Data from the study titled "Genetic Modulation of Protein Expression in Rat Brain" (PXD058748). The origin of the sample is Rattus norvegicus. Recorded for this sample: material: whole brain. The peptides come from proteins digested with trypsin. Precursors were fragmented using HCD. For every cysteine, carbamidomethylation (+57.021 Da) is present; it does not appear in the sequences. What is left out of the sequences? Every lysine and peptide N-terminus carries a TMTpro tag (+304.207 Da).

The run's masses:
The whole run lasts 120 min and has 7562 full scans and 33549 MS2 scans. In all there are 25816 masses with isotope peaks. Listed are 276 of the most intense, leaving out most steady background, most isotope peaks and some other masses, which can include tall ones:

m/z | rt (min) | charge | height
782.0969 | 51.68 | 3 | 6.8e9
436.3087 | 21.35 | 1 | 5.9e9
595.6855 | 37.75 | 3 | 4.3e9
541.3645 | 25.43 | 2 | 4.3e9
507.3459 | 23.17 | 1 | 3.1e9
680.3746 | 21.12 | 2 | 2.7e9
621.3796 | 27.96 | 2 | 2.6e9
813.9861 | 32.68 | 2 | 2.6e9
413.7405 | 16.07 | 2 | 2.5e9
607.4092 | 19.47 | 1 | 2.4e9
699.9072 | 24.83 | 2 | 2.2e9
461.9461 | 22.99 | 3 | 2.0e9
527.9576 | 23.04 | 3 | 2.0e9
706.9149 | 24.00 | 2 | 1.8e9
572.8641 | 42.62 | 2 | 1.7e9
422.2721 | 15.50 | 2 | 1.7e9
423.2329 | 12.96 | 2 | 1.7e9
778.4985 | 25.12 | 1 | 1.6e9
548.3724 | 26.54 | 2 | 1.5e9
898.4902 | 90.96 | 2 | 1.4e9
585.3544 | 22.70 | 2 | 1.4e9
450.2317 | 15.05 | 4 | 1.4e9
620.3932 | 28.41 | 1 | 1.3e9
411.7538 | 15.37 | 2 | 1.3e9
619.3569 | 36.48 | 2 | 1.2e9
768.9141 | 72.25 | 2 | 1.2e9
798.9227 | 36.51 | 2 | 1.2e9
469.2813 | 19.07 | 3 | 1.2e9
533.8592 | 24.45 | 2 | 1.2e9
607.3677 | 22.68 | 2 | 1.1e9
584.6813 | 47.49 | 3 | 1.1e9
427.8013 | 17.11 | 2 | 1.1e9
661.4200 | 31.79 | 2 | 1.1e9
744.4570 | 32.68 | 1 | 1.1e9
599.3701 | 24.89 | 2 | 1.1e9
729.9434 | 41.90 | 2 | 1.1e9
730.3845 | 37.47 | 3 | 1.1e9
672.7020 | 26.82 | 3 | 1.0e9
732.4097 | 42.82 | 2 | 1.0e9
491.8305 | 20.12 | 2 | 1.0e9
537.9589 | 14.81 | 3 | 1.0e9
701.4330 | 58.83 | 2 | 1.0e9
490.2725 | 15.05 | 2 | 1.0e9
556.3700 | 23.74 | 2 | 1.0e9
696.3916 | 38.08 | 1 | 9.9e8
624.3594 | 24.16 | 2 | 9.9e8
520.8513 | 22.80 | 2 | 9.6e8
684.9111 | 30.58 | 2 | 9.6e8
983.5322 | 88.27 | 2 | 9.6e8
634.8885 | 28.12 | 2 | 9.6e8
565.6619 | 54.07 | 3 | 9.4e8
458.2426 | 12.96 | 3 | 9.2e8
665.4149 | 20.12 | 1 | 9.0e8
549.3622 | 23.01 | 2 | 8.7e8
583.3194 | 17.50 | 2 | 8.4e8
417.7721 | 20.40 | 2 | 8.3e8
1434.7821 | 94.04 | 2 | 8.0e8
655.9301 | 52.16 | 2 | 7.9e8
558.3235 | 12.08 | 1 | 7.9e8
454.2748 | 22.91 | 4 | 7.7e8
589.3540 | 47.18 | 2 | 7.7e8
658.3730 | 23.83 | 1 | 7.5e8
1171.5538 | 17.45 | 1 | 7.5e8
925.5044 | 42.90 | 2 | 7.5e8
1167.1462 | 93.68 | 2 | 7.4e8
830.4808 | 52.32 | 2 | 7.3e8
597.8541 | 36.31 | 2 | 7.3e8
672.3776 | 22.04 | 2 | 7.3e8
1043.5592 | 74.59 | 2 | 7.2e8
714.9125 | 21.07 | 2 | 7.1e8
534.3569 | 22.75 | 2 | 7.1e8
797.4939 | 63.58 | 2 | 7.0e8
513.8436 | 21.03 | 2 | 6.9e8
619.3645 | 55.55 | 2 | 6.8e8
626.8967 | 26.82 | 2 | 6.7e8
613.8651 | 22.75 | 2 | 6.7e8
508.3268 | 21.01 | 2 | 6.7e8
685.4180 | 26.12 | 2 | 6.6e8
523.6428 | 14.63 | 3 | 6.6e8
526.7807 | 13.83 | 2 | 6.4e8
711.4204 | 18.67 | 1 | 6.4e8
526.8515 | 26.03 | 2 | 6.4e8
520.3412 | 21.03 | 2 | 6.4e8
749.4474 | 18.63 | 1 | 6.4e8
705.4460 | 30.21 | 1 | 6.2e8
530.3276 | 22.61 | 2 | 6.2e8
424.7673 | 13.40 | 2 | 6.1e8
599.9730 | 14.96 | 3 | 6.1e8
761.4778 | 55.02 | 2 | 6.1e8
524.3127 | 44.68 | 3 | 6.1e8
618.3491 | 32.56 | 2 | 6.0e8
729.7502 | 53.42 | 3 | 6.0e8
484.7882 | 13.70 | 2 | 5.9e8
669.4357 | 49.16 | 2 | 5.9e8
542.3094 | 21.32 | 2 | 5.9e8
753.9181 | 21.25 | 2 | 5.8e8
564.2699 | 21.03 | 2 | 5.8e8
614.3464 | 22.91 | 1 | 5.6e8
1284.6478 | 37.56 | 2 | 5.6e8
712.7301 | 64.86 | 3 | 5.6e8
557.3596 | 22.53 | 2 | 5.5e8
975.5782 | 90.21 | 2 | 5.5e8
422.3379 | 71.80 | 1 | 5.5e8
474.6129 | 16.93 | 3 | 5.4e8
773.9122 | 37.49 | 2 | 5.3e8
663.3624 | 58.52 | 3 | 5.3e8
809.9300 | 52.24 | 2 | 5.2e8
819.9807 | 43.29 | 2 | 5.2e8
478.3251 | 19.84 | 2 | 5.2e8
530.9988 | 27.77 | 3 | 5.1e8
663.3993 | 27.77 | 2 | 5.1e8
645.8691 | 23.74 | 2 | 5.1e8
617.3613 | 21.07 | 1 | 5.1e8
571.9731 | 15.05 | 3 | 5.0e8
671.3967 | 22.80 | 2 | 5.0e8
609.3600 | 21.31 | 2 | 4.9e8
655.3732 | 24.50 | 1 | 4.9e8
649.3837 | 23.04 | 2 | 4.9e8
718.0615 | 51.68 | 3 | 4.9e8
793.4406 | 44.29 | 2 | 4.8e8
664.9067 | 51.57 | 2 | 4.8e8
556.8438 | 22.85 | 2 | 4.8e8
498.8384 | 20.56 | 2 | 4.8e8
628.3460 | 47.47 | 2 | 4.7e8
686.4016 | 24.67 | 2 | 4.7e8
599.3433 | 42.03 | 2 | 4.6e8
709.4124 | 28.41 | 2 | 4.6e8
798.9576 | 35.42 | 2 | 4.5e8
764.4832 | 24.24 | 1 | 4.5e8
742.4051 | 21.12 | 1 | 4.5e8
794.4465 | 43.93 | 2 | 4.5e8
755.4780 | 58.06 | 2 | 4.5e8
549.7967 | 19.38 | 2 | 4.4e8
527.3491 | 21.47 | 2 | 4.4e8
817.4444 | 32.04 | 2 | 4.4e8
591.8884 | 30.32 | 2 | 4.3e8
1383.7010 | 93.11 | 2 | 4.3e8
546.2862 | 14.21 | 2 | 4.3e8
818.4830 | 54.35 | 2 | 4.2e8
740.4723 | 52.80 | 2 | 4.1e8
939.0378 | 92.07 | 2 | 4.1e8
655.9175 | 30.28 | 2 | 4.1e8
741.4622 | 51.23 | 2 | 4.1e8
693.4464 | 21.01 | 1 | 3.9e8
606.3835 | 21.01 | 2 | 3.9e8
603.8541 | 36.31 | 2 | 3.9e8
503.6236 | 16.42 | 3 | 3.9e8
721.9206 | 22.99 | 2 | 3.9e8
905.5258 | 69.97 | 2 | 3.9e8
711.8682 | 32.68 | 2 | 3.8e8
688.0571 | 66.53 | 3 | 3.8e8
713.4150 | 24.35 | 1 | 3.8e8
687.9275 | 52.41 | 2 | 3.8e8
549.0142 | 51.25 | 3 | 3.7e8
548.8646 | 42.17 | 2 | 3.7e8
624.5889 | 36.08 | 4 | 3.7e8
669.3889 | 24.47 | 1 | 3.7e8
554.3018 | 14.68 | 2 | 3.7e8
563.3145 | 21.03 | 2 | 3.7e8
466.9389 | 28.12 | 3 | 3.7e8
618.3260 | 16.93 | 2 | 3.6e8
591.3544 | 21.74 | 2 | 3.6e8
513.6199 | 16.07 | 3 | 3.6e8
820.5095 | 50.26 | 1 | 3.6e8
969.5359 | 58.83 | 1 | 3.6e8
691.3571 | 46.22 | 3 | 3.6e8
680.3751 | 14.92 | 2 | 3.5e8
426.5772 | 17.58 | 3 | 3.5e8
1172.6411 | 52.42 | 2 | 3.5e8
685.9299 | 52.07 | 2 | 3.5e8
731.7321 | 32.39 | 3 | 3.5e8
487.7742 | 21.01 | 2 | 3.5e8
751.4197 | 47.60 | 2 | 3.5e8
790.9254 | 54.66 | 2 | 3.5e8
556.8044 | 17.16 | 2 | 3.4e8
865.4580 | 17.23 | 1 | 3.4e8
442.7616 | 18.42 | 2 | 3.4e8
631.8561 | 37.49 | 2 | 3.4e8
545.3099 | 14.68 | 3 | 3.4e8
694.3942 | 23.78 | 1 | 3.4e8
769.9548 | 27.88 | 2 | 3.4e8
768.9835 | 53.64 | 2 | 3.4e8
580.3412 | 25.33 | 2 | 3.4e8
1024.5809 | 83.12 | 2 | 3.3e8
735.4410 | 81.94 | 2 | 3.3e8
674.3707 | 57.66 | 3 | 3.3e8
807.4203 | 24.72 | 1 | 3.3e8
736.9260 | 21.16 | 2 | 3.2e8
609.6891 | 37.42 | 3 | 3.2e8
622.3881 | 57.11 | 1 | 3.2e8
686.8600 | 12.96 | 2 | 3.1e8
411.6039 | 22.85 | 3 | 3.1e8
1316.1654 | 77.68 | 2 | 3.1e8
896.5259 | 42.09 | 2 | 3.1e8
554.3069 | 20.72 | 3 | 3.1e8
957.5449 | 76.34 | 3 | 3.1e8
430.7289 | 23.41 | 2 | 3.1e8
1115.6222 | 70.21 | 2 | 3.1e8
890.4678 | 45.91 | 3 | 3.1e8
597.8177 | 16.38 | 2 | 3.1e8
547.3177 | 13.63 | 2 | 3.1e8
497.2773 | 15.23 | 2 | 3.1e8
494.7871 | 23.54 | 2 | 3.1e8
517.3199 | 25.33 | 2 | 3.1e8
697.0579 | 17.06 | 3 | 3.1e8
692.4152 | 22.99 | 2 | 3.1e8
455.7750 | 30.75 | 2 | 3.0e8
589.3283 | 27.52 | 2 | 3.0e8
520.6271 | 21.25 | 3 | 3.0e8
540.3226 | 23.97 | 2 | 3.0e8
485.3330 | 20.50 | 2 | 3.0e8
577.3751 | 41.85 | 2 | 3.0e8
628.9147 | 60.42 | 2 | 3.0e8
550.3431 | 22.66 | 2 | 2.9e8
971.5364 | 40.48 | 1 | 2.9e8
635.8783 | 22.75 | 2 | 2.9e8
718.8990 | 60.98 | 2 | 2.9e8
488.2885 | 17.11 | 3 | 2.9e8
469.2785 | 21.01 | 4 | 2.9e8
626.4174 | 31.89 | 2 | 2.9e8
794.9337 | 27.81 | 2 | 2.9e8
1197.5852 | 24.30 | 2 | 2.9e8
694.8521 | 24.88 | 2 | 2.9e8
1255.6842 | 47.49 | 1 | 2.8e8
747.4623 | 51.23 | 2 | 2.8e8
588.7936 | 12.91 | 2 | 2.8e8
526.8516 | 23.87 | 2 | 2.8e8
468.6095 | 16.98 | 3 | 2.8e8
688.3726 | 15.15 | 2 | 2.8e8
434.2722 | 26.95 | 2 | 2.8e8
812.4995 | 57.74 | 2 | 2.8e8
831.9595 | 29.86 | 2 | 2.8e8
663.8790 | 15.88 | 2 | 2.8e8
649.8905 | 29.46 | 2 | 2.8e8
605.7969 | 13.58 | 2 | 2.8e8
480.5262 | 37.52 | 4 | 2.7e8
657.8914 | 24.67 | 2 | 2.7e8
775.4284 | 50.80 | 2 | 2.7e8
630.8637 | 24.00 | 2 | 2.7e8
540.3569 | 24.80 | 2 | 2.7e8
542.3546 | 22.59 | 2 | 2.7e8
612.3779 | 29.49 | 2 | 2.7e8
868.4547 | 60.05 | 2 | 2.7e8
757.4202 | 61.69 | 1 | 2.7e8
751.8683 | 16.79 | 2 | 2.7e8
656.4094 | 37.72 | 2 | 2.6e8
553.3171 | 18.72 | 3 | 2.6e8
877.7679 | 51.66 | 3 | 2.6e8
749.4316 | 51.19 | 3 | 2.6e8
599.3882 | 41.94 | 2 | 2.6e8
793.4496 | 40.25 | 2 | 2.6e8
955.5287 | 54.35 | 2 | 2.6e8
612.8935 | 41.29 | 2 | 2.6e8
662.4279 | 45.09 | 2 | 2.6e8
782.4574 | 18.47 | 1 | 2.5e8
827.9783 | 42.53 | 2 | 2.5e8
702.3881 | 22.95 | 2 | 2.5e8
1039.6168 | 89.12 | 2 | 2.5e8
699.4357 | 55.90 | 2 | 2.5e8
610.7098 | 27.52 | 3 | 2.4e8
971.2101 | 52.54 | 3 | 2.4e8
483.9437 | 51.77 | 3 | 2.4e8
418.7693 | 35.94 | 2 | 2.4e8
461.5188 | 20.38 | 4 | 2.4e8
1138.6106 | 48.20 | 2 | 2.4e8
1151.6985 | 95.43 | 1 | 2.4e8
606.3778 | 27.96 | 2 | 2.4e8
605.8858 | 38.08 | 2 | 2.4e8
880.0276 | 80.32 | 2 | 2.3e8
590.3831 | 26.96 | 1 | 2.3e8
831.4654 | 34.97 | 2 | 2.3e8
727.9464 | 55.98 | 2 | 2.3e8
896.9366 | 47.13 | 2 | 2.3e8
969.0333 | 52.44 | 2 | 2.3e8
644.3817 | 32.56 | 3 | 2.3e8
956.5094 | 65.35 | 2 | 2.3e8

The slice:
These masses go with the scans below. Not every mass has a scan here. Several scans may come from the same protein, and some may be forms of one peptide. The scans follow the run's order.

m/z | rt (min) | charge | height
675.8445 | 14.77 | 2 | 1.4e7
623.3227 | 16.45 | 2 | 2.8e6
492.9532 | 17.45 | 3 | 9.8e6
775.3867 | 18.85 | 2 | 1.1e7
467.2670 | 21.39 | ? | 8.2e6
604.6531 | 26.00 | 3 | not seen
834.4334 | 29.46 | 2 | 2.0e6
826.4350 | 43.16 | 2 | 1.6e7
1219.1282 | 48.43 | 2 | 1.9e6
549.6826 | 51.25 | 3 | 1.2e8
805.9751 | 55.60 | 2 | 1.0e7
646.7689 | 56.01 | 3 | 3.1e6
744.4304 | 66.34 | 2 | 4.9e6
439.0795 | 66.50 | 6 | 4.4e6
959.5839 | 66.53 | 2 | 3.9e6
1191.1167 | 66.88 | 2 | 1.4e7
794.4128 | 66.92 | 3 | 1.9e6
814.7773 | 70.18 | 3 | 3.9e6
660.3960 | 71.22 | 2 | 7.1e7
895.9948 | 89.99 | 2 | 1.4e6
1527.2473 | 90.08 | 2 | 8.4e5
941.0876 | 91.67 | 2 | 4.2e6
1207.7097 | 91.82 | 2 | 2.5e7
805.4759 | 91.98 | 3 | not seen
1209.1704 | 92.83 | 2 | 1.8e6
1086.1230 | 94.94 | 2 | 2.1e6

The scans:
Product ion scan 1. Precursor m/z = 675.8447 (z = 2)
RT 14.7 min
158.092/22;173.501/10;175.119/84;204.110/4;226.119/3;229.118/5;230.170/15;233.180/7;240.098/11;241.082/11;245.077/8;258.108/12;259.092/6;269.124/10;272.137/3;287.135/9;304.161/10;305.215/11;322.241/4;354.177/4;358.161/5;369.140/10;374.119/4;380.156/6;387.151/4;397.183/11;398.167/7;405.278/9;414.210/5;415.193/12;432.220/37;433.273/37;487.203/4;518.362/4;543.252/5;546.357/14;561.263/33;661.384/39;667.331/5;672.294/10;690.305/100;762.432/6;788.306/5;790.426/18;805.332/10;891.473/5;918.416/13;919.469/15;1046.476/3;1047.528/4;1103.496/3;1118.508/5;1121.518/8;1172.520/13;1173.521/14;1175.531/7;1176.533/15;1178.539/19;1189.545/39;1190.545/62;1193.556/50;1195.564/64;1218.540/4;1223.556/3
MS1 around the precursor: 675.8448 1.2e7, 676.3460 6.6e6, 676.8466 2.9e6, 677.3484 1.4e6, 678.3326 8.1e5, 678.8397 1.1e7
Ion assignments: 690.305 -> y5, 175.119 -> y1, 661.384 -> b3, 432.220 -> y3, 433.273 -> b1, 561.263 -> y4, 158.092 -> y1-NH3, 790.426 -> b4, 919.469 -> b5, 546.357 -> b2, 918.416 -> y7, 258.108 -> int EQ, 415.193 -> y3-NH3, 241.082 -> int EE-H2O, 305.215 -> tag ion, 240.098 -> int EQ-H2O, 672.294 -> y5-H2O, 805.332 -> y6, 304.161 -> y2, 369.140 -> int EEQ-H2O, 287.135 -> y2-NH3, 405.278 -> a1, 245.077 -> int DE, 762.432 -> a4, 259.092 -> int EE, 891.473 -> a5, 229.118 -> int LD, 788.306 -> y6-NH3, 543.252 -> y4-H2O, 358.161 -> int LDE, 667.331 -> precursor-NH3²⁺, 414.210 -> y3-H2O, 387.151 -> int EEQ, 487.203 -> int LDEE, 374.119 -> int DEE, 1047.528 -> b6, 518.362 -> a2
Suggested sequence: QLDEEQER [confident]
From: Calcium dependent secretion activator 2 (Cadps2, A0A8I6GDI0)

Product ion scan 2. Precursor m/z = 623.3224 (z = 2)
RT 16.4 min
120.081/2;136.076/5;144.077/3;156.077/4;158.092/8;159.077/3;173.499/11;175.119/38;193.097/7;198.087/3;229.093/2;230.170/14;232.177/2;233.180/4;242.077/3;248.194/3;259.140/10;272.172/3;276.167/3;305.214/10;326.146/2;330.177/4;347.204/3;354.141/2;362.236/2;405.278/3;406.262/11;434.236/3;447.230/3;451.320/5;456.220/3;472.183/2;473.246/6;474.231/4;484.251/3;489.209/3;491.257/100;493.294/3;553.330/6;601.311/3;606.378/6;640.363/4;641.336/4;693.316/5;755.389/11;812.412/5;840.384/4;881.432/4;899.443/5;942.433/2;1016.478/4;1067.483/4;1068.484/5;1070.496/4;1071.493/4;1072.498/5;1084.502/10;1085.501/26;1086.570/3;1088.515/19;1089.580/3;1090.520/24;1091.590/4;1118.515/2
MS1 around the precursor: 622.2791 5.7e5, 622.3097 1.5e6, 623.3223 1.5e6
Ion assignments: 491.257 -> y5, 175.119 -> y1, 755.389 -> b4, 406.262 -> b1, 259.140 -> y2-NH3, 305.214 -> tag ion, 158.092 -> y1-NH3, 553.330 -> b2, 473.246 -> y5-H2O, 693.316 -> y7, 812.412 -> b5, 899.443 -> b6, 474.231 -> y5-NH3, 840.384 -> y8, 881.432 -> b6-H2O, 330.177 -> y3-NH3, 640.363 -> b3, 434.236 -> y4, 347.204 -> y3, 276.167 -> y2, 159.077 -> int SA, 120.081 -> Imm-F
Suggested sequence: TFSDGSATR [confident]
From: Pleckstrin homology-like domain, family B, member 1 (Phldb1, A0ABK0LXJ5)

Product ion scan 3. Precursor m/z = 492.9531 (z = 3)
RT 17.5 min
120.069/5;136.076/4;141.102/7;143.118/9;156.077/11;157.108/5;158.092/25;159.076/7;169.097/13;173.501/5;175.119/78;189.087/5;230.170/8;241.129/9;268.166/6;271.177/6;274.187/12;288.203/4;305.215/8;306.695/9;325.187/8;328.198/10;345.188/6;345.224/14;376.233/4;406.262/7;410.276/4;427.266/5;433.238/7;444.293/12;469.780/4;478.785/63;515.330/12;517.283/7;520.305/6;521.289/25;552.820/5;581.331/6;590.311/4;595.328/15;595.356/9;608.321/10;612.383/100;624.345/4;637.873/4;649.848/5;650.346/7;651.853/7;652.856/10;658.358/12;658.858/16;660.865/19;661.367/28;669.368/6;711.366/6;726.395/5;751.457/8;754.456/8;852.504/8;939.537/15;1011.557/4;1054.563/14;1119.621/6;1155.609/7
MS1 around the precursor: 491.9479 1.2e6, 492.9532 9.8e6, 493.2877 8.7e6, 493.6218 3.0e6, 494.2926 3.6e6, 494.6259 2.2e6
Ion assignments: 612.383 -> y6, 175.119 -> y1, 478.785 -> y9²⁺, 521.289 -> b2, 158.092 -> y1-NH3, 595.328 -> b9²⁺, 939.537 -> y9-NH3, 345.224 -> y3, 1054.563 -> y10-NH3, 169.097 -> int PA, 515.330 -> y5, 444.293 -> y4, 608.321 -> b3, 328.198 -> y3-NH3, 306.695 -> y6²⁺, 595.356 -> y6-NH3, 305.215 -> tag ion, 325.187 -> int PAVG, 852.504 -> y8-NH3, 751.457 -> y7-NH3, 406.262 -> b1, 141.102 -> int PA-CO, 433.238 -> b5²⁺, 517.283 -> b7²⁺, 268.166 -> int PAV, 271.177 -> y2-NH3, 345.188 -> int STR, 189.087 -> int ST, 157.108 -> y1-H2O, 427.266 -> y4-NH3, 376.233 -> y7-NH3²⁺, 590.311 -> b3-H2O, 288.203 -> y2, 469.780 -> y9-H2O²⁺
Suggested sequence: TDSTRPAVGLR [confident]
From: Bridge-like lipid transfer protein family member 3A (Bltp3a, A0A8I5ZTR4)

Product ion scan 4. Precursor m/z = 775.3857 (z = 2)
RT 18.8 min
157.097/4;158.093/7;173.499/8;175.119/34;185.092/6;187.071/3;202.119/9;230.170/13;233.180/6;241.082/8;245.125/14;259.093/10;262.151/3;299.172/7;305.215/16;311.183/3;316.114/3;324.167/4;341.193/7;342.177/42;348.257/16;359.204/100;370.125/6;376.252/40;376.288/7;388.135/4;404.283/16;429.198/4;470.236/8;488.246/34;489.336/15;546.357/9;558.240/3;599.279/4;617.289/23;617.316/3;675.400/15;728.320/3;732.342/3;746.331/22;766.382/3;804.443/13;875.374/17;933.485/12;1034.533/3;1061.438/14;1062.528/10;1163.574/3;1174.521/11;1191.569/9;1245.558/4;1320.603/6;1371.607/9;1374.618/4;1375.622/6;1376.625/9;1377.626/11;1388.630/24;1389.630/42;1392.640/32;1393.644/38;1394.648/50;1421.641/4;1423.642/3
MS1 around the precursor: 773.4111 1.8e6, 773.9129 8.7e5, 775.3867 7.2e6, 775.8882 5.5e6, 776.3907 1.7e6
Ion assignments: 359.204 -> y3, 342.177 -> y3-NH3, 376.252 -> b1, 488.246 -> y4, 175.119 -> y1, 617.289 -> y5, 746.331 -> y6, 875.374 -> y7, 305.215 -> tag ion, 348.257 -> a1, 675.400 -> b4, 489.336 -> b2, 1061.438 -> y9, 245.125 -> y2-NH3, 804.443 -> b5, 933.485 -> b6, 1174.521 -> y10, 1062.528 -> b7, 259.093 -> int EE, 546.357 -> b3, 1191.569 -> b8, 470.236 -> y4-H2O, 241.082 -> int EE-H2O, 158.093 -> y1-NH3, 341.193 -> y3-H2O, 185.092 -> int PS, 370.125 -> int EEE-H2O, 157.097 -> int PS-CO, 388.135 -> int EEE, 429.198 -> int LGEE, 599.279 -> y5-H2O, 187.071 -> int GE, 766.382 -> precursor-H2O²⁺, 262.151 -> y2, 316.114 -> int GEE, 1034.533 -> a7, 728.320 -> y6-H2O, 1163.574 -> a8
Suggested sequence: ALGEEEEEPSR [confident]
From: Zinc finger protein 428 (Zfp428, D4A7Q6)

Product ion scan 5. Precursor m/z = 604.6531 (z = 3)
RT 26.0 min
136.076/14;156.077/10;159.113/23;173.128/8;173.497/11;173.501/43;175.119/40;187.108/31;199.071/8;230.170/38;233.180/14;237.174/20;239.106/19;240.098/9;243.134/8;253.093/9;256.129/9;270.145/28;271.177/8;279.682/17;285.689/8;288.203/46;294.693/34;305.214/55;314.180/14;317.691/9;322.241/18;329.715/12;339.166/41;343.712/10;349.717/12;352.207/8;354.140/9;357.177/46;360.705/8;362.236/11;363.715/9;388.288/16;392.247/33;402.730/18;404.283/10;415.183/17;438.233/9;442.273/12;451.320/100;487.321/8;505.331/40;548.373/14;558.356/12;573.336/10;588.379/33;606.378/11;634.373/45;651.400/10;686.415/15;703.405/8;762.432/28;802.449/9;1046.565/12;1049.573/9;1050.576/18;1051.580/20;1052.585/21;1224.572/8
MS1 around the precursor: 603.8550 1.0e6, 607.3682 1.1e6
Ion assignments: 451.320 -> y1, 305.214 -> tag ion, 634.373 -> b3, 505.331 -> b2, 294.693 -> y2²⁺, 588.379 -> y2, 392.247 -> b1, 762.432 -> b4, 402.730 -> y4²⁺, 606.378 -> a3, 354.140 -> int TDH, 487.321 -> b2-H2O, 703.405 -> y3, 1224.572 -> b8, 352.207 -> y3²⁺
Suggested sequence: SIEQMDTDHK [confident]
From: Thyroid hormone receptor interactor 11 (Trip11, A0A8I5ZKA2)

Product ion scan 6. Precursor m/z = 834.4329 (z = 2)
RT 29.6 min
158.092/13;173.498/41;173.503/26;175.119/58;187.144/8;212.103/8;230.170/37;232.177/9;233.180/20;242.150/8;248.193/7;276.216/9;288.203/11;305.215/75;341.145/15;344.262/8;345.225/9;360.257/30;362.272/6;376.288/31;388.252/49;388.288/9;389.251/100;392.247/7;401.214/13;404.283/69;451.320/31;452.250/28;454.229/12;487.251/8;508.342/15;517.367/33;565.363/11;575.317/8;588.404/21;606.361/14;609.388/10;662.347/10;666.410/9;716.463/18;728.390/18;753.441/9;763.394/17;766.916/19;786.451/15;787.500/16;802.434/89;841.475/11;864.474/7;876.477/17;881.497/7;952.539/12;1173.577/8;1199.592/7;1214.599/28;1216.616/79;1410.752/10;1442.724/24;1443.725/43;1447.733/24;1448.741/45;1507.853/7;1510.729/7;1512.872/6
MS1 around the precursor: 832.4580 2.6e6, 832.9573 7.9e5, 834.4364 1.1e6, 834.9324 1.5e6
Ion assignments: 389.251 -> y3, 802.434 -> precursor-CH4SO²⁺, 1216.616 -> y11, 305.215 -> tag ion, 175.119 -> y1, 452.250 -> b1, 728.390 -> b4-CH4SO, 876.477 -> y8, 763.394 -> y7, 341.145 -> int PNE, 158.092 -> y1-NH3, 454.229 -> int PNEI, 841.475 -> b5-CH4SO, 288.203 -> y2, 662.347 -> y6, 487.251 -> y4-NH3, 575.317 -> y5, 1199.592 -> y11-NH3
Suggested sequence: M[Oxidation]PNEITSADTIR [confident]
From: Enhancer trap locus 4 (Etl4, A0A8I6GEH8)

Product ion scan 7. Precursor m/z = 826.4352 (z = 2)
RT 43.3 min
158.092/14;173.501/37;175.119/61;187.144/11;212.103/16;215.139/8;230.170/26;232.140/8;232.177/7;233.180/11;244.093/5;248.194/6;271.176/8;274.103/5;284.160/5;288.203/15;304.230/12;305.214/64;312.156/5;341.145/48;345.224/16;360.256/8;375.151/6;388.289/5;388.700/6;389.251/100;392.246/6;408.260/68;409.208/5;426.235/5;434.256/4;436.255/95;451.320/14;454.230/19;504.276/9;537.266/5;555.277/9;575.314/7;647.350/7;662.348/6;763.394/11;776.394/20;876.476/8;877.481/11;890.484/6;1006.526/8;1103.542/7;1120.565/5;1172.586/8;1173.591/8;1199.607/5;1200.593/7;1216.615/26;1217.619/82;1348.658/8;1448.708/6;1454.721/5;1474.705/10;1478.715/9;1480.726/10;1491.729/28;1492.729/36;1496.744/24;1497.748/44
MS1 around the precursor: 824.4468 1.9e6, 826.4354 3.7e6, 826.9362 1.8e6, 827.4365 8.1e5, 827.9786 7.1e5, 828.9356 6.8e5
Relative to scan 6, the neutral mass is about 16.00 Da lighter. Recurring here: that scan's y1, y2, y3, y5, y6, y7, y8 and y11. Shifted by that mass: that scan's b1 to 436.255.
Ion assignments: 389.251 -> y3, 436.255 -> b1, 408.260 -> a1, 305.214 -> tag ion, 175.119 -> y1, 341.145 -> int PNE, 1216.615 -> y11, 776.394 -> b4, 454.230 -> int PNEI, 288.203 -> y2, 158.092 -> y1-NH3, 763.394 -> y7, 504.276 -> y4, 555.277 -> int PNEIT, 271.176 -> y2-NH3, 876.476 -> y8, 647.350 -> b3, 575.314 -> y5, 662.348 -> y6, 375.151 -> int TSAD, 274.103 -> int SAD
Suggested sequence: MPNEITSADTIR [confident]
From: Enhancer trap locus 4 (Etl4, A0A8I6GEH8)

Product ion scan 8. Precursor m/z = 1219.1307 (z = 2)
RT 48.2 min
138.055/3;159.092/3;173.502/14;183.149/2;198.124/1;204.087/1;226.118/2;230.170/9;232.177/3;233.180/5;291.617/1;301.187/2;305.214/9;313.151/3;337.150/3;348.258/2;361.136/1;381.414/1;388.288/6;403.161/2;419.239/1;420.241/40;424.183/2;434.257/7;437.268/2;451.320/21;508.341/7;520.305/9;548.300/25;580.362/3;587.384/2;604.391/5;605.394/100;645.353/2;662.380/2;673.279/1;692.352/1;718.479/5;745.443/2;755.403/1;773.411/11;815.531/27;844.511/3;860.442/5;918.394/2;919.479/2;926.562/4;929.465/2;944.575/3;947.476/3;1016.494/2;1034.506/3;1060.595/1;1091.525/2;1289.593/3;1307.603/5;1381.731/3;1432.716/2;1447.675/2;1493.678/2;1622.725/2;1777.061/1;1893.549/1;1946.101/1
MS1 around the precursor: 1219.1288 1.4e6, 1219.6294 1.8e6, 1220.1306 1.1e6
Ion assignments: 605.394 -> y3, 420.241 -> b1, 815.531 -> y5, 548.300 -> b2, 451.320 -> y1, 773.411 -> b4, 305.214 -> tag ion, 520.305 -> a2, 508.341 -> y2, 860.442 -> b5, 718.479 -> y4, 1307.603 -> b10, 926.562 -> y6-H2O, 159.092 -> Imm-W, 944.575 -> y6, 313.151 -> int PQS, 947.476 -> b6, 1289.593 -> b10-H2O, 1034.506 -> b7, 1622.725 -> b12, 645.353 -> b3, 919.479 -> a6, 929.465 -> b6-H2O, 403.161 -> int ESW, 587.384 -> y3-H2O, 1016.494 -> b7-H2O, 1493.678 -> b11, 226.118 -> int QP, 1091.525 -> b8, 198.124 -> int QP-CO, 755.403 -> b4-H2O, 361.136 -> int SSGE
Suggested sequence: DQPQSSSGESWEPLPGK [confident]
From: RING-type E3 ubiquitin transferase (Pja1, A0A8I6AEG5)

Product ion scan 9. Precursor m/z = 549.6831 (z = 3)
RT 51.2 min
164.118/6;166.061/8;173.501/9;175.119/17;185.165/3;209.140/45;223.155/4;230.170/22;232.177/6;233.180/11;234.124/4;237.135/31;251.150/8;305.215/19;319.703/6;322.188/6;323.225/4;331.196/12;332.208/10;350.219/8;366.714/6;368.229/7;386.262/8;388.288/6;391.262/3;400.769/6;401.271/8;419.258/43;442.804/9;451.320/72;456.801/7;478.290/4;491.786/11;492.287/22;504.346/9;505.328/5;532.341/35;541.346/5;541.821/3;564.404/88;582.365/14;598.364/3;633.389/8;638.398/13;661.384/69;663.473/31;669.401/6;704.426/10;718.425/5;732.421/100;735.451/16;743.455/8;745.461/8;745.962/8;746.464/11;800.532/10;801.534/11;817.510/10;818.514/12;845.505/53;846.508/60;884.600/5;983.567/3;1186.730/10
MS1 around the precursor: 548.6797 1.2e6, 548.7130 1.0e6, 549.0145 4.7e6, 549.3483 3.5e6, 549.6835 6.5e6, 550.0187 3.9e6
Ion assignments: 305.215 -> tag ion, 175.119 -> y1, 735.451 -> y7, 582.365 -> b9²⁺, 638.398 -> y6, 1186.730 -> y12, 456.801 -> b6²⁺, 368.229 -> y7²⁺, 319.703 -> y6²⁺, 669.401 -> b4-NH3, 505.328 -> b7²⁺, 718.425 -> y7-NH3, 541.346 -> y5, 598.364 -> b3-NH3
Suggested sequence: RPGALLPPGPVLR [fairly confident]
From: Anoctamin (Ano8, A0A8I6GCQ3)

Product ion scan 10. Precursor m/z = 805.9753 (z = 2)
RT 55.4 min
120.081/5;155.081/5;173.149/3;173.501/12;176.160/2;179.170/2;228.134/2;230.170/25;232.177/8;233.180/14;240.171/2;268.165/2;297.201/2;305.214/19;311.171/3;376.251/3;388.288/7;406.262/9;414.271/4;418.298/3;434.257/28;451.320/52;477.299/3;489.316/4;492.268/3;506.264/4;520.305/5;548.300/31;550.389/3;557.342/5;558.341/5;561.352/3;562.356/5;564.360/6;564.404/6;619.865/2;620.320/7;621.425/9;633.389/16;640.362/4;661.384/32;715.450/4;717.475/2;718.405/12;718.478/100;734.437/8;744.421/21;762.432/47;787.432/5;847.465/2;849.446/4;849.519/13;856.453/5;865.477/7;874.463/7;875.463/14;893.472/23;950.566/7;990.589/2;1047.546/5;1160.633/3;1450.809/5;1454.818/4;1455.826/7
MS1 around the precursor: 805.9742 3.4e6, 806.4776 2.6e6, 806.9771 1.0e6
Ion assignments: 718.478 -> y4, 451.320 -> y1, 762.432 -> b4, 661.384 -> b3, 548.300 -> b2, 434.257 -> b1, 893.472 -> b5, 744.421 -> b4-H2O, 305.214 -> tag ion, 633.389 -> a3, 875.463 -> b5-H2O, 849.519 -> y5, 621.425 -> y3, 406.262 -> a1, 734.437 -> a4, 950.566 -> y6, 865.477 -> a5, 564.404 -> y2, 520.305 -> a2, 1047.546 -> b7, 155.081 -> int PG, 1160.633 -> b8, 228.134 -> int NL, 268.165 -> int PGL
Suggested sequence: ENLTMPGLK [confident]
From: Trafficking protein particle complex subunit 12 (Trappc12, D3ZE49)

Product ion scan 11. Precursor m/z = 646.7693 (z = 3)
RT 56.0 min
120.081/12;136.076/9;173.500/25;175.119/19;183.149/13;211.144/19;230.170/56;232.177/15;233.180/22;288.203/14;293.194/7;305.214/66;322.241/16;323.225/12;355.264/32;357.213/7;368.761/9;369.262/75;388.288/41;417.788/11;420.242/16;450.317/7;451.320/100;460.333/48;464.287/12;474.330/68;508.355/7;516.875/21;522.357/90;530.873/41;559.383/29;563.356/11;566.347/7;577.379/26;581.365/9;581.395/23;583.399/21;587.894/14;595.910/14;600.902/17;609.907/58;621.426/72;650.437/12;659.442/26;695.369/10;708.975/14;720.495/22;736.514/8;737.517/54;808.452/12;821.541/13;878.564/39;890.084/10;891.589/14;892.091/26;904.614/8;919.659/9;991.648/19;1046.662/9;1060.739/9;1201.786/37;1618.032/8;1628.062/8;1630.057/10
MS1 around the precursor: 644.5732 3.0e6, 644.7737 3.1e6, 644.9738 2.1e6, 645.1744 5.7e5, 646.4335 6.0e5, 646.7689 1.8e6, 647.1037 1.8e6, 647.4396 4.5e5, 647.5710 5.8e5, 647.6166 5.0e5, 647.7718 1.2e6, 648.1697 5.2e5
Ion assignments: 451.320 -> y1, 522.357 -> y2, 369.262 -> b1²⁺, 621.426 -> y3, 474.330 -> b3²⁺, 305.214 -> tag ion, 609.907 -> b6²⁺, 737.517 -> b1, 530.873 -> b4²⁺, 878.564 -> y6, 1201.786 -> y9, 559.383 -> b5²⁺, 659.442 -> b7²⁺, 720.495 -> y4, 211.144 -> int PL, 991.648 -> y7, 600.902 -> b6-H2O²⁺, 708.975 -> b8²⁺, 183.149 -> int PL-CO, 821.541 -> y5, 650.437 -> b7-H2O²⁺, 417.788 -> b2²⁺, 919.659 -> a3, 1060.739 -> b4, 581.365 -> int PLIGTV, 357.213 -> int GTVV
Suggested sequence: KPLIGTVVAK [confident]
From: Cadherin-5 (Cdh5, F1M7E5)

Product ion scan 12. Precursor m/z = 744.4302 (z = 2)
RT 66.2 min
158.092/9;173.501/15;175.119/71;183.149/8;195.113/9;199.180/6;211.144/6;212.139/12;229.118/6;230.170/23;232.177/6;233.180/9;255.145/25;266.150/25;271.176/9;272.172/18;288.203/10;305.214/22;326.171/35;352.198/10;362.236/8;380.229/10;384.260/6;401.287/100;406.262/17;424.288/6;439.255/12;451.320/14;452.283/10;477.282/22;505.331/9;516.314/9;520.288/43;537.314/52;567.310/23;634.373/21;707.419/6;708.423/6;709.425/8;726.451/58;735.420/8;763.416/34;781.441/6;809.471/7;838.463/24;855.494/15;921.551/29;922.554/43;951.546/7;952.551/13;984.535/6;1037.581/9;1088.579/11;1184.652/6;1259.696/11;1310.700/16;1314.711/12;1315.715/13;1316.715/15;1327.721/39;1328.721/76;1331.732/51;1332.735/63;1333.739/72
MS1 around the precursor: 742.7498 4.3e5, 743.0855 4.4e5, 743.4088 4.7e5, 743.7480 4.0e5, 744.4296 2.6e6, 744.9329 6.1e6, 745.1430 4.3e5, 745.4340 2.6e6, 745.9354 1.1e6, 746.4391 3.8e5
Ion assignments: 175.119 -> y1, 537.314 -> y5, 520.288 -> y5-NH3, 921.551 -> y9, 266.150 -> int PPA, 255.145 -> y2-NH3, 838.463 -> b5, 567.310 -> b2, 305.214 -> tag ion, 272.172 -> y2, 452.283 -> b1, 158.092 -> y1-NH3, 735.420 -> precursor-H2O²⁺, 951.546 -> b6, 424.288 -> a1, 707.419 -> y7, 781.441 -> b4
Suggested sequence: FDLTGIPPAPR [confident]
From: Endoplasmic reticulum chaperone BiP (Hspa5, P06761) (or a close relative)

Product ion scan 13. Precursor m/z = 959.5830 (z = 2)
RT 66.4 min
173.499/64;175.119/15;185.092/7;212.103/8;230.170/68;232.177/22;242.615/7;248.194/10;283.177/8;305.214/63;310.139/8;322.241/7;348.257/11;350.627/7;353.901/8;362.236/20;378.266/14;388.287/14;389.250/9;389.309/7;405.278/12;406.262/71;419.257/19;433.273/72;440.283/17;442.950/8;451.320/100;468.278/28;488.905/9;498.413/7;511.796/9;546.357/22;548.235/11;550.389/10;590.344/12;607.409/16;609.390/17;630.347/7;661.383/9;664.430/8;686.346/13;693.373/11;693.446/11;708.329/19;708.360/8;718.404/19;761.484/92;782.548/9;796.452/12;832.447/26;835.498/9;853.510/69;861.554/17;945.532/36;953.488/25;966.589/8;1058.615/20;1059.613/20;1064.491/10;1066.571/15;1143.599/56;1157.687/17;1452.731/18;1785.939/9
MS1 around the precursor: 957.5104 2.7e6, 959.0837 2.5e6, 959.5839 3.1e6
Ion assignments: 451.320 -> y1, 761.484 -> y5, 433.273 -> b1, 305.214 -> tag ion, 945.532 -> b6, 832.447 -> b5, 546.357 -> b2, 1059.613 -> b7+i, 1058.615 -> b7, 718.404 -> b4, 440.283 -> int NLIV, 1157.687 -> b8, 607.409 -> y3, 405.278 -> a1, 550.389 -> y2, 212.103 -> int PGG, 664.430 -> y4
Suggested sequence: QIGDNLIVPGGVK [confident]
From: Isoform 2 of Dihydropyrimidinase-related protein 3 (Dpysl3, Q62952-2) (or a close relative)

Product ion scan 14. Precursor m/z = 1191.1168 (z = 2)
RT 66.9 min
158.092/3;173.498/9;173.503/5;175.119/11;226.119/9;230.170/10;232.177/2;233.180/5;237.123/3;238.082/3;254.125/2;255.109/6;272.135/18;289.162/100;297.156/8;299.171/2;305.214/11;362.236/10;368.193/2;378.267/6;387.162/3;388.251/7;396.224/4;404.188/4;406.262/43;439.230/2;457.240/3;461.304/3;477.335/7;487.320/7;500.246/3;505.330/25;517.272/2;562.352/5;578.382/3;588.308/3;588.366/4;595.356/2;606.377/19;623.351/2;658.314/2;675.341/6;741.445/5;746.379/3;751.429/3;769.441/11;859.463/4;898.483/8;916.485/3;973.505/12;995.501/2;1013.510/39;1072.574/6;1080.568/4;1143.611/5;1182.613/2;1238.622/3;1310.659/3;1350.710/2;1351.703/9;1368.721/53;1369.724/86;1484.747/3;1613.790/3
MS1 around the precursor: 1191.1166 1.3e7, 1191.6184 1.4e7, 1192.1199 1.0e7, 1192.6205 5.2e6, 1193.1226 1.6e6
Ion assignments: 289.162 -> y2, 1369.724 -> y14+i, 1368.721 -> y14, 406.262 -> b1, 1013.510 -> b6, 505.330 -> b2, 606.377 -> b3, 272.135 -> y2-NH3, 973.505 -> y10, 175.119 -> y1, 305.214 -> tag ion, 769.441 -> b4, 226.119 -> int PQ, 1351.703 -> y14-NH3, 898.483 -> b5, 297.156 -> int PQA, 487.320 -> b2-H2O, 477.335 -> a2, 378.267 -> a1, 1072.574 -> y11, 675.341 -> y6, 1143.611 -> y12, 741.445 -> a4, 396.224 -> int PQAV, 588.366 -> b3-H2O, 859.463 -> y8, 404.188 -> y3, 916.485 -> y9, 746.379 -> y7, 751.429 -> b4-H2O, 387.162 -> y3-NH3, 578.382 -> a3, 1238.622 -> b8, 158.092 -> y1-NH3, 500.246 -> y4-NH3, 588.308 -> y5, 1350.710 -> y14-H2O, 995.501 -> b6-H2O, 1182.613 -> precursor-NH3²⁺, 299.171 -> int QAV, 658.314 -> y6-NH3, 517.272 -> y4
Suggested sequence: TVTYEDPQAVGGLASALDNR [confident]
From: Target of myb1 like 2 membrane trafficking protein (Tom1l2, A0A8I5ZP70)

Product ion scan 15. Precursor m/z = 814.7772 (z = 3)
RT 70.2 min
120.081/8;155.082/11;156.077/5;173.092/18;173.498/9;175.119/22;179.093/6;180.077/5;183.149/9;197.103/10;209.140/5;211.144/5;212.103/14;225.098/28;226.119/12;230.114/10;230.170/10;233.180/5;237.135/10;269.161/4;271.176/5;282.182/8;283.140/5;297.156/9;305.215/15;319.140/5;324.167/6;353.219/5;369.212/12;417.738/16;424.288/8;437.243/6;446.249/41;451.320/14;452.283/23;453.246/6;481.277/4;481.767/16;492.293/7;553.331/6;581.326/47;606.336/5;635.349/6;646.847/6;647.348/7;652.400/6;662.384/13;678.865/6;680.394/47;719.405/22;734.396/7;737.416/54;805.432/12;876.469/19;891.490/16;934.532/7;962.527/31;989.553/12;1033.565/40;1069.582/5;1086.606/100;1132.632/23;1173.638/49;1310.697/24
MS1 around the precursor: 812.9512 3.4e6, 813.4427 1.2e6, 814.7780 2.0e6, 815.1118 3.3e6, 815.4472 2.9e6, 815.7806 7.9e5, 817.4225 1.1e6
Ion assignments: 1086.606 -> y10, 737.416 -> b4, 1173.638 -> y11, 581.326 -> b2, 680.394 -> b3, 1033.565 -> b8, 962.527 -> b7, 225.098 -> int HS, 1310.697 -> y12, 1132.632 -> b9, 452.283 -> b1, 719.405 -> b4-H2O, 175.119 -> y1, 876.469 -> y8, 891.490 -> b6, 305.215 -> tag ion, 212.103 -> int GPG, 662.384 -> b3-H2O, 805.432 -> y7, 369.212 -> int SPLA, 226.119 -> int PGA, 989.553 -> y9, 155.082 -> int GP, 237.135 -> int VH, 197.103 -> int HS-CO, 183.149 -> int PL-CO, 297.156 -> int PGAA, 120.081 -> Imm-F, 424.288 -> a1, 282.182 -> int PLA, 647.348 -> y12-H2O²⁺+i, 934.532 -> a7, 734.396 -> y6, 492.293 -> y4, 678.865 -> b11²⁺, 652.400 -> a3, 646.847 -> y12-H2O²⁺, 324.167 -> int VHS, 553.331 -> a2, 635.349 -> b10²⁺, 606.336 -> y5, 209.140 -> int VH-CO, 271.176 -> y2-NH3, 1069.582 -> y10-NH3, 353.219 -> int PLAA, 319.140 -> int NGF, 283.140 -> int GPGA, 211.144 -> int PL, 481.277 -> int PLAAQ
Suggested sequence: FEVGPGAAVHSPLAAQNGFLR [confident]
From: Bridge-like lipid transfer protein family member 3A (Bltp3a, A0A8I5ZTR4)

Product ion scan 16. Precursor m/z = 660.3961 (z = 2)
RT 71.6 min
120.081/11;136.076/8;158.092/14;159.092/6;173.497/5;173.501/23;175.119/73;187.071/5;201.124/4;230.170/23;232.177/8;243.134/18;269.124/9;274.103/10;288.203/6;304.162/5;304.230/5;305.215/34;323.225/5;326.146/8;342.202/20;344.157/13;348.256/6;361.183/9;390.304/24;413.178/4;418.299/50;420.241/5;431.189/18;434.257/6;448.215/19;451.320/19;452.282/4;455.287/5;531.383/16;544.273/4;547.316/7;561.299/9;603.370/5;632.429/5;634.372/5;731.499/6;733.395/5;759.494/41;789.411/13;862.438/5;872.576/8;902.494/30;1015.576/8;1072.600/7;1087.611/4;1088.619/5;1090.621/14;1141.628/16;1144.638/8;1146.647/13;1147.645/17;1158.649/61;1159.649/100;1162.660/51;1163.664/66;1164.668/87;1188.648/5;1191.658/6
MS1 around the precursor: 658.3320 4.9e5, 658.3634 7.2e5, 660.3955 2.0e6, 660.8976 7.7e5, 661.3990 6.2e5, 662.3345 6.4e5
Ion assignments: 175.119 -> y1, 418.299 -> b1, 759.494 -> b4, 305.215 -> tag ion, 902.494 -> y8, 390.304 -> a1, 342.202 -> int LEV, 448.215 -> y4, 431.189 -> y4-NH3, 531.383 -> b2, 158.092 -> y1-NH3, 789.411 -> y7, 344.157 -> y3-NH3, 274.103 -> int SGE, 361.183 -> y3, 561.299 -> y5, 872.576 -> b5, 731.499 -> a4, 632.429 -> a3, 455.287 -> int LEVL, 304.162 -> y2, 544.273 -> y5-NH3
Suggested sequence: LLEVLSGER [tentative]; else LLEVISGER [tentative]
I/L variants: identical fragment masses.
From: Spectrin beta chain (Sptbn1, A6JQC5) (or a close relative)

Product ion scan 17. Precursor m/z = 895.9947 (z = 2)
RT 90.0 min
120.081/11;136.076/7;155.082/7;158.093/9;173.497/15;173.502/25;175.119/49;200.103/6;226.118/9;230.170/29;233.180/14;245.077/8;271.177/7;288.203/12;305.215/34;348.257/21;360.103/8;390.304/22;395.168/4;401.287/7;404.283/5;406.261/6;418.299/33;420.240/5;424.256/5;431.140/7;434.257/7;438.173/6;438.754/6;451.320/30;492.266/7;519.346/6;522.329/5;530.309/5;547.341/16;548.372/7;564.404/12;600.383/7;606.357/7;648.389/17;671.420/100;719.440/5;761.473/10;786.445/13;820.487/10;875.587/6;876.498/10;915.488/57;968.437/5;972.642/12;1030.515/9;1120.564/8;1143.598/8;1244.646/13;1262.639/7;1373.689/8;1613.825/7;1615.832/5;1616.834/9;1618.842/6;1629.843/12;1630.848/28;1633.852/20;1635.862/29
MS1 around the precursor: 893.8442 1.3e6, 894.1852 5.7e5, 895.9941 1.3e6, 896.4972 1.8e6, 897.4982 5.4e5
Ion assignments: 671.420 -> y6, 915.488 -> y8, 175.119 -> y1, 305.215 -> tag ion, 418.299 -> b1, 390.304 -> a1, 648.389 -> b3, 547.341 -> b2, 786.445 -> y7, 1244.646 -> y11, 288.203 -> y2, 761.473 -> b4, 876.498 -> b5, 1030.515 -> y9, 158.093 -> y1-NH3, 1373.689 -> y12, 1143.598 -> y10, 1120.564 -> b7, 245.077 -> int DE, 360.103 -> int DED, 401.287 -> y3, 600.383 -> y5, 431.140 -> int DEDA, 1262.639 -> b9, 271.177 -> y2-NH3, 200.103 -> int AQ, 519.346 -> a2
Suggested sequence: LETLDEDAAQLLR [confident]
From: Carbohydrate sulfotransferase (Chst12, A0A8I5ZQK5)

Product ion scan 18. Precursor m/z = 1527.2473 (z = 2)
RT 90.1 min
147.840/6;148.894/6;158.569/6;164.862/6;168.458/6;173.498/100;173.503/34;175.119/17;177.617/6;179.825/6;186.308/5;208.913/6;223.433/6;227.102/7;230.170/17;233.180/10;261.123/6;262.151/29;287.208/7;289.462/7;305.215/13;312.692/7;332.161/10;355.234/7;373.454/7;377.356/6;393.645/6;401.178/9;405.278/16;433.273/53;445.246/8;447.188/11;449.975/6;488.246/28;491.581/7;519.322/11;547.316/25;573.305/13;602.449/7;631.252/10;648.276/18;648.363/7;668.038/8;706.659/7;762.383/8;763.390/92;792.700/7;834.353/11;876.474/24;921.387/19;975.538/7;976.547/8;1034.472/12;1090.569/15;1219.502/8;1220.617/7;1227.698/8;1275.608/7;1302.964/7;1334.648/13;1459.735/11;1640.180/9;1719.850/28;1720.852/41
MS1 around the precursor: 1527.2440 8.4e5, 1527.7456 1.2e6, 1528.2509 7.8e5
Ion assignments: 763.390 -> b4, 433.273 -> b1, 1720.852 -> y14+i, 262.151 -> y2, 1719.850 -> y14, 488.246 -> y4, 547.316 -> b2, 876.474 -> b5, 921.387 -> y7, 648.276 -> y5, 175.119 -> y1, 405.278 -> a1, 1090.569 -> b7, 1334.648 -> b9, 305.215 -> tag ion, 573.305 -> int PYAIQ, 1034.472 -> y8, 1459.735 -> y12, 834.353 -> y6, 519.322 -> a2, 447.188 -> int DPYA, 332.161 -> int PYA, 631.252 -> y5-NH3, 976.547 -> b6+i, 445.246 -> int PYAI, 1275.608 -> y10, 648.363 -> b3, 975.538 -> b6, 227.102 -> int PE, 355.234 -> int IQI, 261.123 -> int PY
Suggested sequence: QNTDIVDEDPYAIQIISWCPESR [confident]
From: Syntaxin-binding protein 5 (Stxbp5, Q9WU70)

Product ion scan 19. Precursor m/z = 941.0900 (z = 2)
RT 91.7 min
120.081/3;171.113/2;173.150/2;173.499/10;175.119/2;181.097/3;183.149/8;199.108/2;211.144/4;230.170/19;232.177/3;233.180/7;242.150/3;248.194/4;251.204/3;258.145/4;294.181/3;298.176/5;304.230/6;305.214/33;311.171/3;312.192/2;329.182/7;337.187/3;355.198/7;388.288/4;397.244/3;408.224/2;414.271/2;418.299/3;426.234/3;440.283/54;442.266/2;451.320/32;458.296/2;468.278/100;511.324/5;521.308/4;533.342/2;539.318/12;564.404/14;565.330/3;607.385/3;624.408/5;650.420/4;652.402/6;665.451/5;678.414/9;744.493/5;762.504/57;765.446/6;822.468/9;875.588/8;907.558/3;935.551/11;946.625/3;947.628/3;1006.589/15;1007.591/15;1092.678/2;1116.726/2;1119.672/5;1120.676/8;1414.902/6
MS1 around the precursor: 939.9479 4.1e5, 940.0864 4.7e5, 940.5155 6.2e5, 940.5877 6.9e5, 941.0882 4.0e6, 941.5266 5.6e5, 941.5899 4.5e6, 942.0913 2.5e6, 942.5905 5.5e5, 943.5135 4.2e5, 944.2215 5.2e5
Ion assignments: 468.278 -> b1, 762.504 -> y4, 440.283 -> a1, 305.214 -> tag ion, 451.320 -> y1, 1007.591 -> b7+i, 1006.589 -> b7, 564.404 -> y2, 539.318 -> int PLSGLA, 935.551 -> b6, 678.414 -> b3, 822.468 -> b5, 875.588 -> y5, 183.149 -> int PL-CO, 329.182 -> int SGLA, 355.198 -> int PLSG, 765.446 -> b4, 744.493 -> y4-H2O, 298.176 -> int PLS, 1119.672 -> b8, 665.451 -> y3, 258.145 -> int LSG, 211.144 -> int PL, 650.420 -> a3, 242.150 -> int GLA, 181.097 -> int PT-H2O, 907.558 -> a6, 565.330 -> b2, 946.625 -> y6, 294.181 -> int LPT-H2O, 199.108 -> int PT, 171.113 -> int GL, 312.192 -> int LPT, 1116.726 -> y8
Suggested sequence: YPLSGLALPTLK [confident]
From: Alkyldihydroxyacetonephosphate synthase, peroxisomal (Agps, Q9EQR2)

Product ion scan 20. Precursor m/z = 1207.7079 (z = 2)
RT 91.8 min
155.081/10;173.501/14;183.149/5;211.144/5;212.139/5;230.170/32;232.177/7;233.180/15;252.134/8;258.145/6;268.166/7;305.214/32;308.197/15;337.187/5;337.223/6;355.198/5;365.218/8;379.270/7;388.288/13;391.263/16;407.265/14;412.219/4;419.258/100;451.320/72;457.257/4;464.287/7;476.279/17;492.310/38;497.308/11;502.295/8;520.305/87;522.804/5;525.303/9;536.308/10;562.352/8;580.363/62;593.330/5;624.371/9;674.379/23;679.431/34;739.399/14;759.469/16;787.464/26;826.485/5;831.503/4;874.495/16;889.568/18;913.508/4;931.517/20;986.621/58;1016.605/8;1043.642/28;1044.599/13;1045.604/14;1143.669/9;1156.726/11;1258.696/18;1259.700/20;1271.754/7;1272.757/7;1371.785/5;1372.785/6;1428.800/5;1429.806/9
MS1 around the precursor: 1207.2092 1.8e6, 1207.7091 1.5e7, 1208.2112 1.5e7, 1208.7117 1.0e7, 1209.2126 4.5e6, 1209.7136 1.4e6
Ion assignments: 419.258 -> b1, 520.305 -> b2, 451.320 -> y1, 580.363 -> y2, 986.621 -> y6, 492.310 -> a2, 679.431 -> y3, 305.214 -> tag ion, 1043.642 -> y7, 787.464 -> b5, 674.379 -> b4, 931.517 -> b7, 1259.700 -> b10+i, 1258.696 -> b10, 889.568 -> y5, 759.469 -> a5, 391.263 -> a1, 874.495 -> b6, 308.197 -> int PPL, 1045.604 -> b8+i, 407.265 -> int PPLV, 1044.599 -> b8, 1156.726 -> y8, 155.081 -> int PG, 536.308 -> int PPLVE, 525.303 -> int PGLSGL, 1143.669 -> b9, 252.134 -> int GPP, 365.218 -> int LGPP, 1016.605 -> a8, 502.295 -> b2-H2O, 562.352 -> y2-H2O, 268.166 -> int PGL, 1272.757 -> y9+i, 1271.754 -> y9, 258.145 -> int GLS, 1372.785 -> b11+i, 355.198 -> int PGLS, 211.144 -> int PL, 1371.785 -> b11, 1428.800 -> b12, 183.149 -> int PL-CO, 412.219 -> int PGLSG, 913.508 -> b7-H2O
Suggested sequence: NTPGLSGLVDLGPPLVEK [confident]
From: Enhancer trap locus 4 (Etl4, A0A8I6GEH8)

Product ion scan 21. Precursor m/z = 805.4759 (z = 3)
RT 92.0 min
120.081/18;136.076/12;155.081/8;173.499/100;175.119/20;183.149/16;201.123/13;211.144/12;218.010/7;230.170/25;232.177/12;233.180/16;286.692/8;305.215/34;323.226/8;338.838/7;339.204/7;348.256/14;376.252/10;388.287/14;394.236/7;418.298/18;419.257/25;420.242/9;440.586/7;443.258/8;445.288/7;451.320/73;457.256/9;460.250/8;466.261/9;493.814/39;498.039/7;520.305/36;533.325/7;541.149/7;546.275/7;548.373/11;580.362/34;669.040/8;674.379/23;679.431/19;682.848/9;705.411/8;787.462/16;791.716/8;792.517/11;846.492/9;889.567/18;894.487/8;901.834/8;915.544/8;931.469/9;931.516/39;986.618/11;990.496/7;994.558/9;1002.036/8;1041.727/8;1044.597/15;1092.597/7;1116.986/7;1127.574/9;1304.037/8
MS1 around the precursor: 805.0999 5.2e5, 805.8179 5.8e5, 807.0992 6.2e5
Same neutral mass as scan 20, at another charge and at about the same time. The peaks in common include scan 20's b5, b7, b8, y1, y2, y3, y5 and y6.
Ion assignments: 451.320 -> y1, 931.516 -> b7, 493.814 -> y6²⁺, 520.305 -> b2, 580.362 -> y2, 305.215 -> tag ion, 419.257 -> b1, 674.379 -> b4, 679.431 -> y3, 889.567 -> y5, 787.462 -> b5, 1044.597 -> b8, 986.618 -> y6, 792.517 -> y4, 445.288 -> y5²⁺
Suggested sequence: NTPGLSGLVDLGPPLVEK [confident]
From: Enhancer trap locus 4 (Etl4, A0A8I6GEH8)

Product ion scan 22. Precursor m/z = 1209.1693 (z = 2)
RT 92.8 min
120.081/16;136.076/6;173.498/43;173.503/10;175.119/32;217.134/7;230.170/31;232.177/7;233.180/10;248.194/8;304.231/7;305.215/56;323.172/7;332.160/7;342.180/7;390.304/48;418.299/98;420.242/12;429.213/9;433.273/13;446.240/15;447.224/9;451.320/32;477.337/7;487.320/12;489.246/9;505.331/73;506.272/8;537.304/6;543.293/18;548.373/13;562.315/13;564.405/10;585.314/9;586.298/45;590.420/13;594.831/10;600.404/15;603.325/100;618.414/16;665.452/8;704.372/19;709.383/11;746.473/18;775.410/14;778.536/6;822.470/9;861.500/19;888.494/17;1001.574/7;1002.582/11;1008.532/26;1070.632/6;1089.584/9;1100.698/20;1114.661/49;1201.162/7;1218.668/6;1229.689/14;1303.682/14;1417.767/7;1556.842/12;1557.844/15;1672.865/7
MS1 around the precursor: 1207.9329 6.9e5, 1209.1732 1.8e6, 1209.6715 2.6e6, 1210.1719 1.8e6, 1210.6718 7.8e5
Ion assignments: 603.325 -> y5, 418.299 -> b1, 505.331 -> b2, 305.215 -> tag ion, 1114.661 -> y10, 390.304 -> a1, 586.298 -> y5-NH3, 175.119 -> y1, 861.500 -> b5, 704.372 -> y6, 746.473 -> b4, 888.494 -> y8, 618.414 -> b3, 120.081 -> Imm-F, 1557.844 -> y14+i, 600.404 -> b3-H2O, 775.410 -> y7, 1303.682 -> b9, 1229.689 -> y11, 590.420 -> a3, 1556.842 -> y14, 487.320 -> b2-H2O, 585.314 -> y5-H2O, 1089.584 -> b7, 489.246 -> y4-NH3, 429.213 -> int PPFS, 506.272 -> y4, 332.160 -> int PFS, 342.180 -> int PPF, 477.337 -> a2, 1001.574 -> y9
Suggested sequence: LSIQDNNVDLILATPPFSR [confident]
From: AT-rich interaction domain 1A (Arid1a, D4A3E3)

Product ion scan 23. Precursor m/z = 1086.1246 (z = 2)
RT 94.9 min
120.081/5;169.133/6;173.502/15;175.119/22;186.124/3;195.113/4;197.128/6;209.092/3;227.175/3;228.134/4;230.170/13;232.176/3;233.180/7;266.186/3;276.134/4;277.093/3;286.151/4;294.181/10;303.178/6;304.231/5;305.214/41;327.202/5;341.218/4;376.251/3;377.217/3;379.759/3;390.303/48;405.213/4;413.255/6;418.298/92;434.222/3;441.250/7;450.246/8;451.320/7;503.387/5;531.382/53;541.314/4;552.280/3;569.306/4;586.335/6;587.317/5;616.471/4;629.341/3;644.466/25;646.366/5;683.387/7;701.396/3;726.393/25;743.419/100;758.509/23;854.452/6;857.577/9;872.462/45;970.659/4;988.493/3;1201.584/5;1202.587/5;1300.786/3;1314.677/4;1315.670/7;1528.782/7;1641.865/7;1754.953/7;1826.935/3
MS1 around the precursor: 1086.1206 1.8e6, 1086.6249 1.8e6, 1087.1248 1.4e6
Ion assignments: 743.419 -> y6, 418.298 -> b1, 531.382 -> b2, 390.303 -> a1, 872.462 -> y7, 305.214 -> tag ion, 644.466 -> b3, 726.393 -> y6-NH3, 758.509 -> b4, 175.119 -> y1, 294.181 -> int PPV, 857.577 -> b5, 450.246 -> y3, 441.250 -> int PPVF, 169.133 -> int PV-CO, 854.452 -> y7-H2O, 303.178 -> y2, 197.128 -> int PV, 1202.587 -> y10+i, 646.366 -> y5, 1201.584 -> y10, 503.387 -> a2, 327.202 -> int INV, 120.081 -> Imm-F, 970.659 -> b6, 341.218 -> int IIN, 616.471 -> a3, 276.134 -> int FQ, 569.306 -> int PPVFQ, 286.151 -> y2-NH3, 228.134 -> int IN, 195.113 -> int PP, 1314.677 -> y11, 629.341 -> y5-NH3, 227.175 -> int II
Suggested sequence: IIINVLDVDEPPVFQR [confident]
From: Cadherin-5 (Cdh5, F1M7E5)

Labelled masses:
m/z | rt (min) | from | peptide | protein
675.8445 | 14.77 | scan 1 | QLDEEQER | Cadps2
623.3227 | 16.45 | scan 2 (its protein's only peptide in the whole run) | TFSDGSATR | Phldb1 (rests on one peptide)
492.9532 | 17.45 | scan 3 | TDSTRPAVGLR | Bltp3a
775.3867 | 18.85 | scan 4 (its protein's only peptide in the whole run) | ALGEEEEEPSR | Zfp428 (rests on one peptide)
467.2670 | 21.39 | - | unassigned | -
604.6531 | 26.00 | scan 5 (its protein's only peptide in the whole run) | SIEQMDTDHK | Trip11 (rests on one peptide)
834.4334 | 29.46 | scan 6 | M[Oxidation]PNEITSADTIR | Etl4
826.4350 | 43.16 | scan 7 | MPNEITSADTIR | Etl4
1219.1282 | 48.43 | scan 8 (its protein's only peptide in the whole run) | DQPQSSSGESWEPLPGK | Pja1 (rests on one peptide)
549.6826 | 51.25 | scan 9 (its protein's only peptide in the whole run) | RPGALLPPGPVLR | Ano8 (rests on one peptide)
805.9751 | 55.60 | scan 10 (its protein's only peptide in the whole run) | ENLTMPGLK | Trappc12 (rests on one peptide)
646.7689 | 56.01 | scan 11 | KPLIGTVVAK | Cdh5
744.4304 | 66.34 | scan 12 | FDLTGIPPAPR | Hspa5 (or a close relative)
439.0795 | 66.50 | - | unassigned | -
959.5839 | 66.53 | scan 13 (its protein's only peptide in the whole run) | QIGDNLIVPGGVK | Dpysl3 (or a close relative) (rests on one peptide)
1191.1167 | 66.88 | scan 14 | TVTYEDPQAVGGLASALDNR | Tom1l2
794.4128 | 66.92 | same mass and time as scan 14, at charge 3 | TVTYEDPQAVGGLASALDNR | Tom1l2
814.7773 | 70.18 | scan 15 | FEVGPGAAVHSPLAAQNGFLR | Bltp3a
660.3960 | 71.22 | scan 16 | LLEVLSGER (I or L uncertain) | Sptbn1 (or a close relative)
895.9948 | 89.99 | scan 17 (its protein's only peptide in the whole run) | LETLDEDAAQLLR | Chst12 (rests on one peptide)
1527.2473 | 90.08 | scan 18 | QNTDIVDEDPYAIQIISWCPESR | Stxbp5
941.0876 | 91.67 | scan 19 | YPLSGLALPTLK | Agps
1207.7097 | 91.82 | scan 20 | NTPGLSGLVDLGPPLVEK | Etl4
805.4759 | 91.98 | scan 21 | NTPGLSGLVDLGPPLVEK | Etl4
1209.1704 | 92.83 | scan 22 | LSIQDNNVDLILATPPFSR | Arid1a
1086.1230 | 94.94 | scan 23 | IIINVLDVDEPPVFQR | Cdh5

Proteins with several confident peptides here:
- Scans 3 and 15: 2 peptides of Bridge-like lipid transfer protein family member 3A (Bltp3a, A0A8I5ZTR4). These scans cover residues 1244-1275 of its 1447 residues.
- Scans 6, 7, 20 and 21: 2 peptides of Enhancer trap locus 4 (Etl4, A0A8I6GEH8). These scans cover residues 252-263 and 578-595 of its 1992 residues.
- Scans 11 and 23: 2 peptides of Cadherin-5 (Cdh5, F1M7E5). These scans cover residues 350-365 and 378-387 of its 777 residues.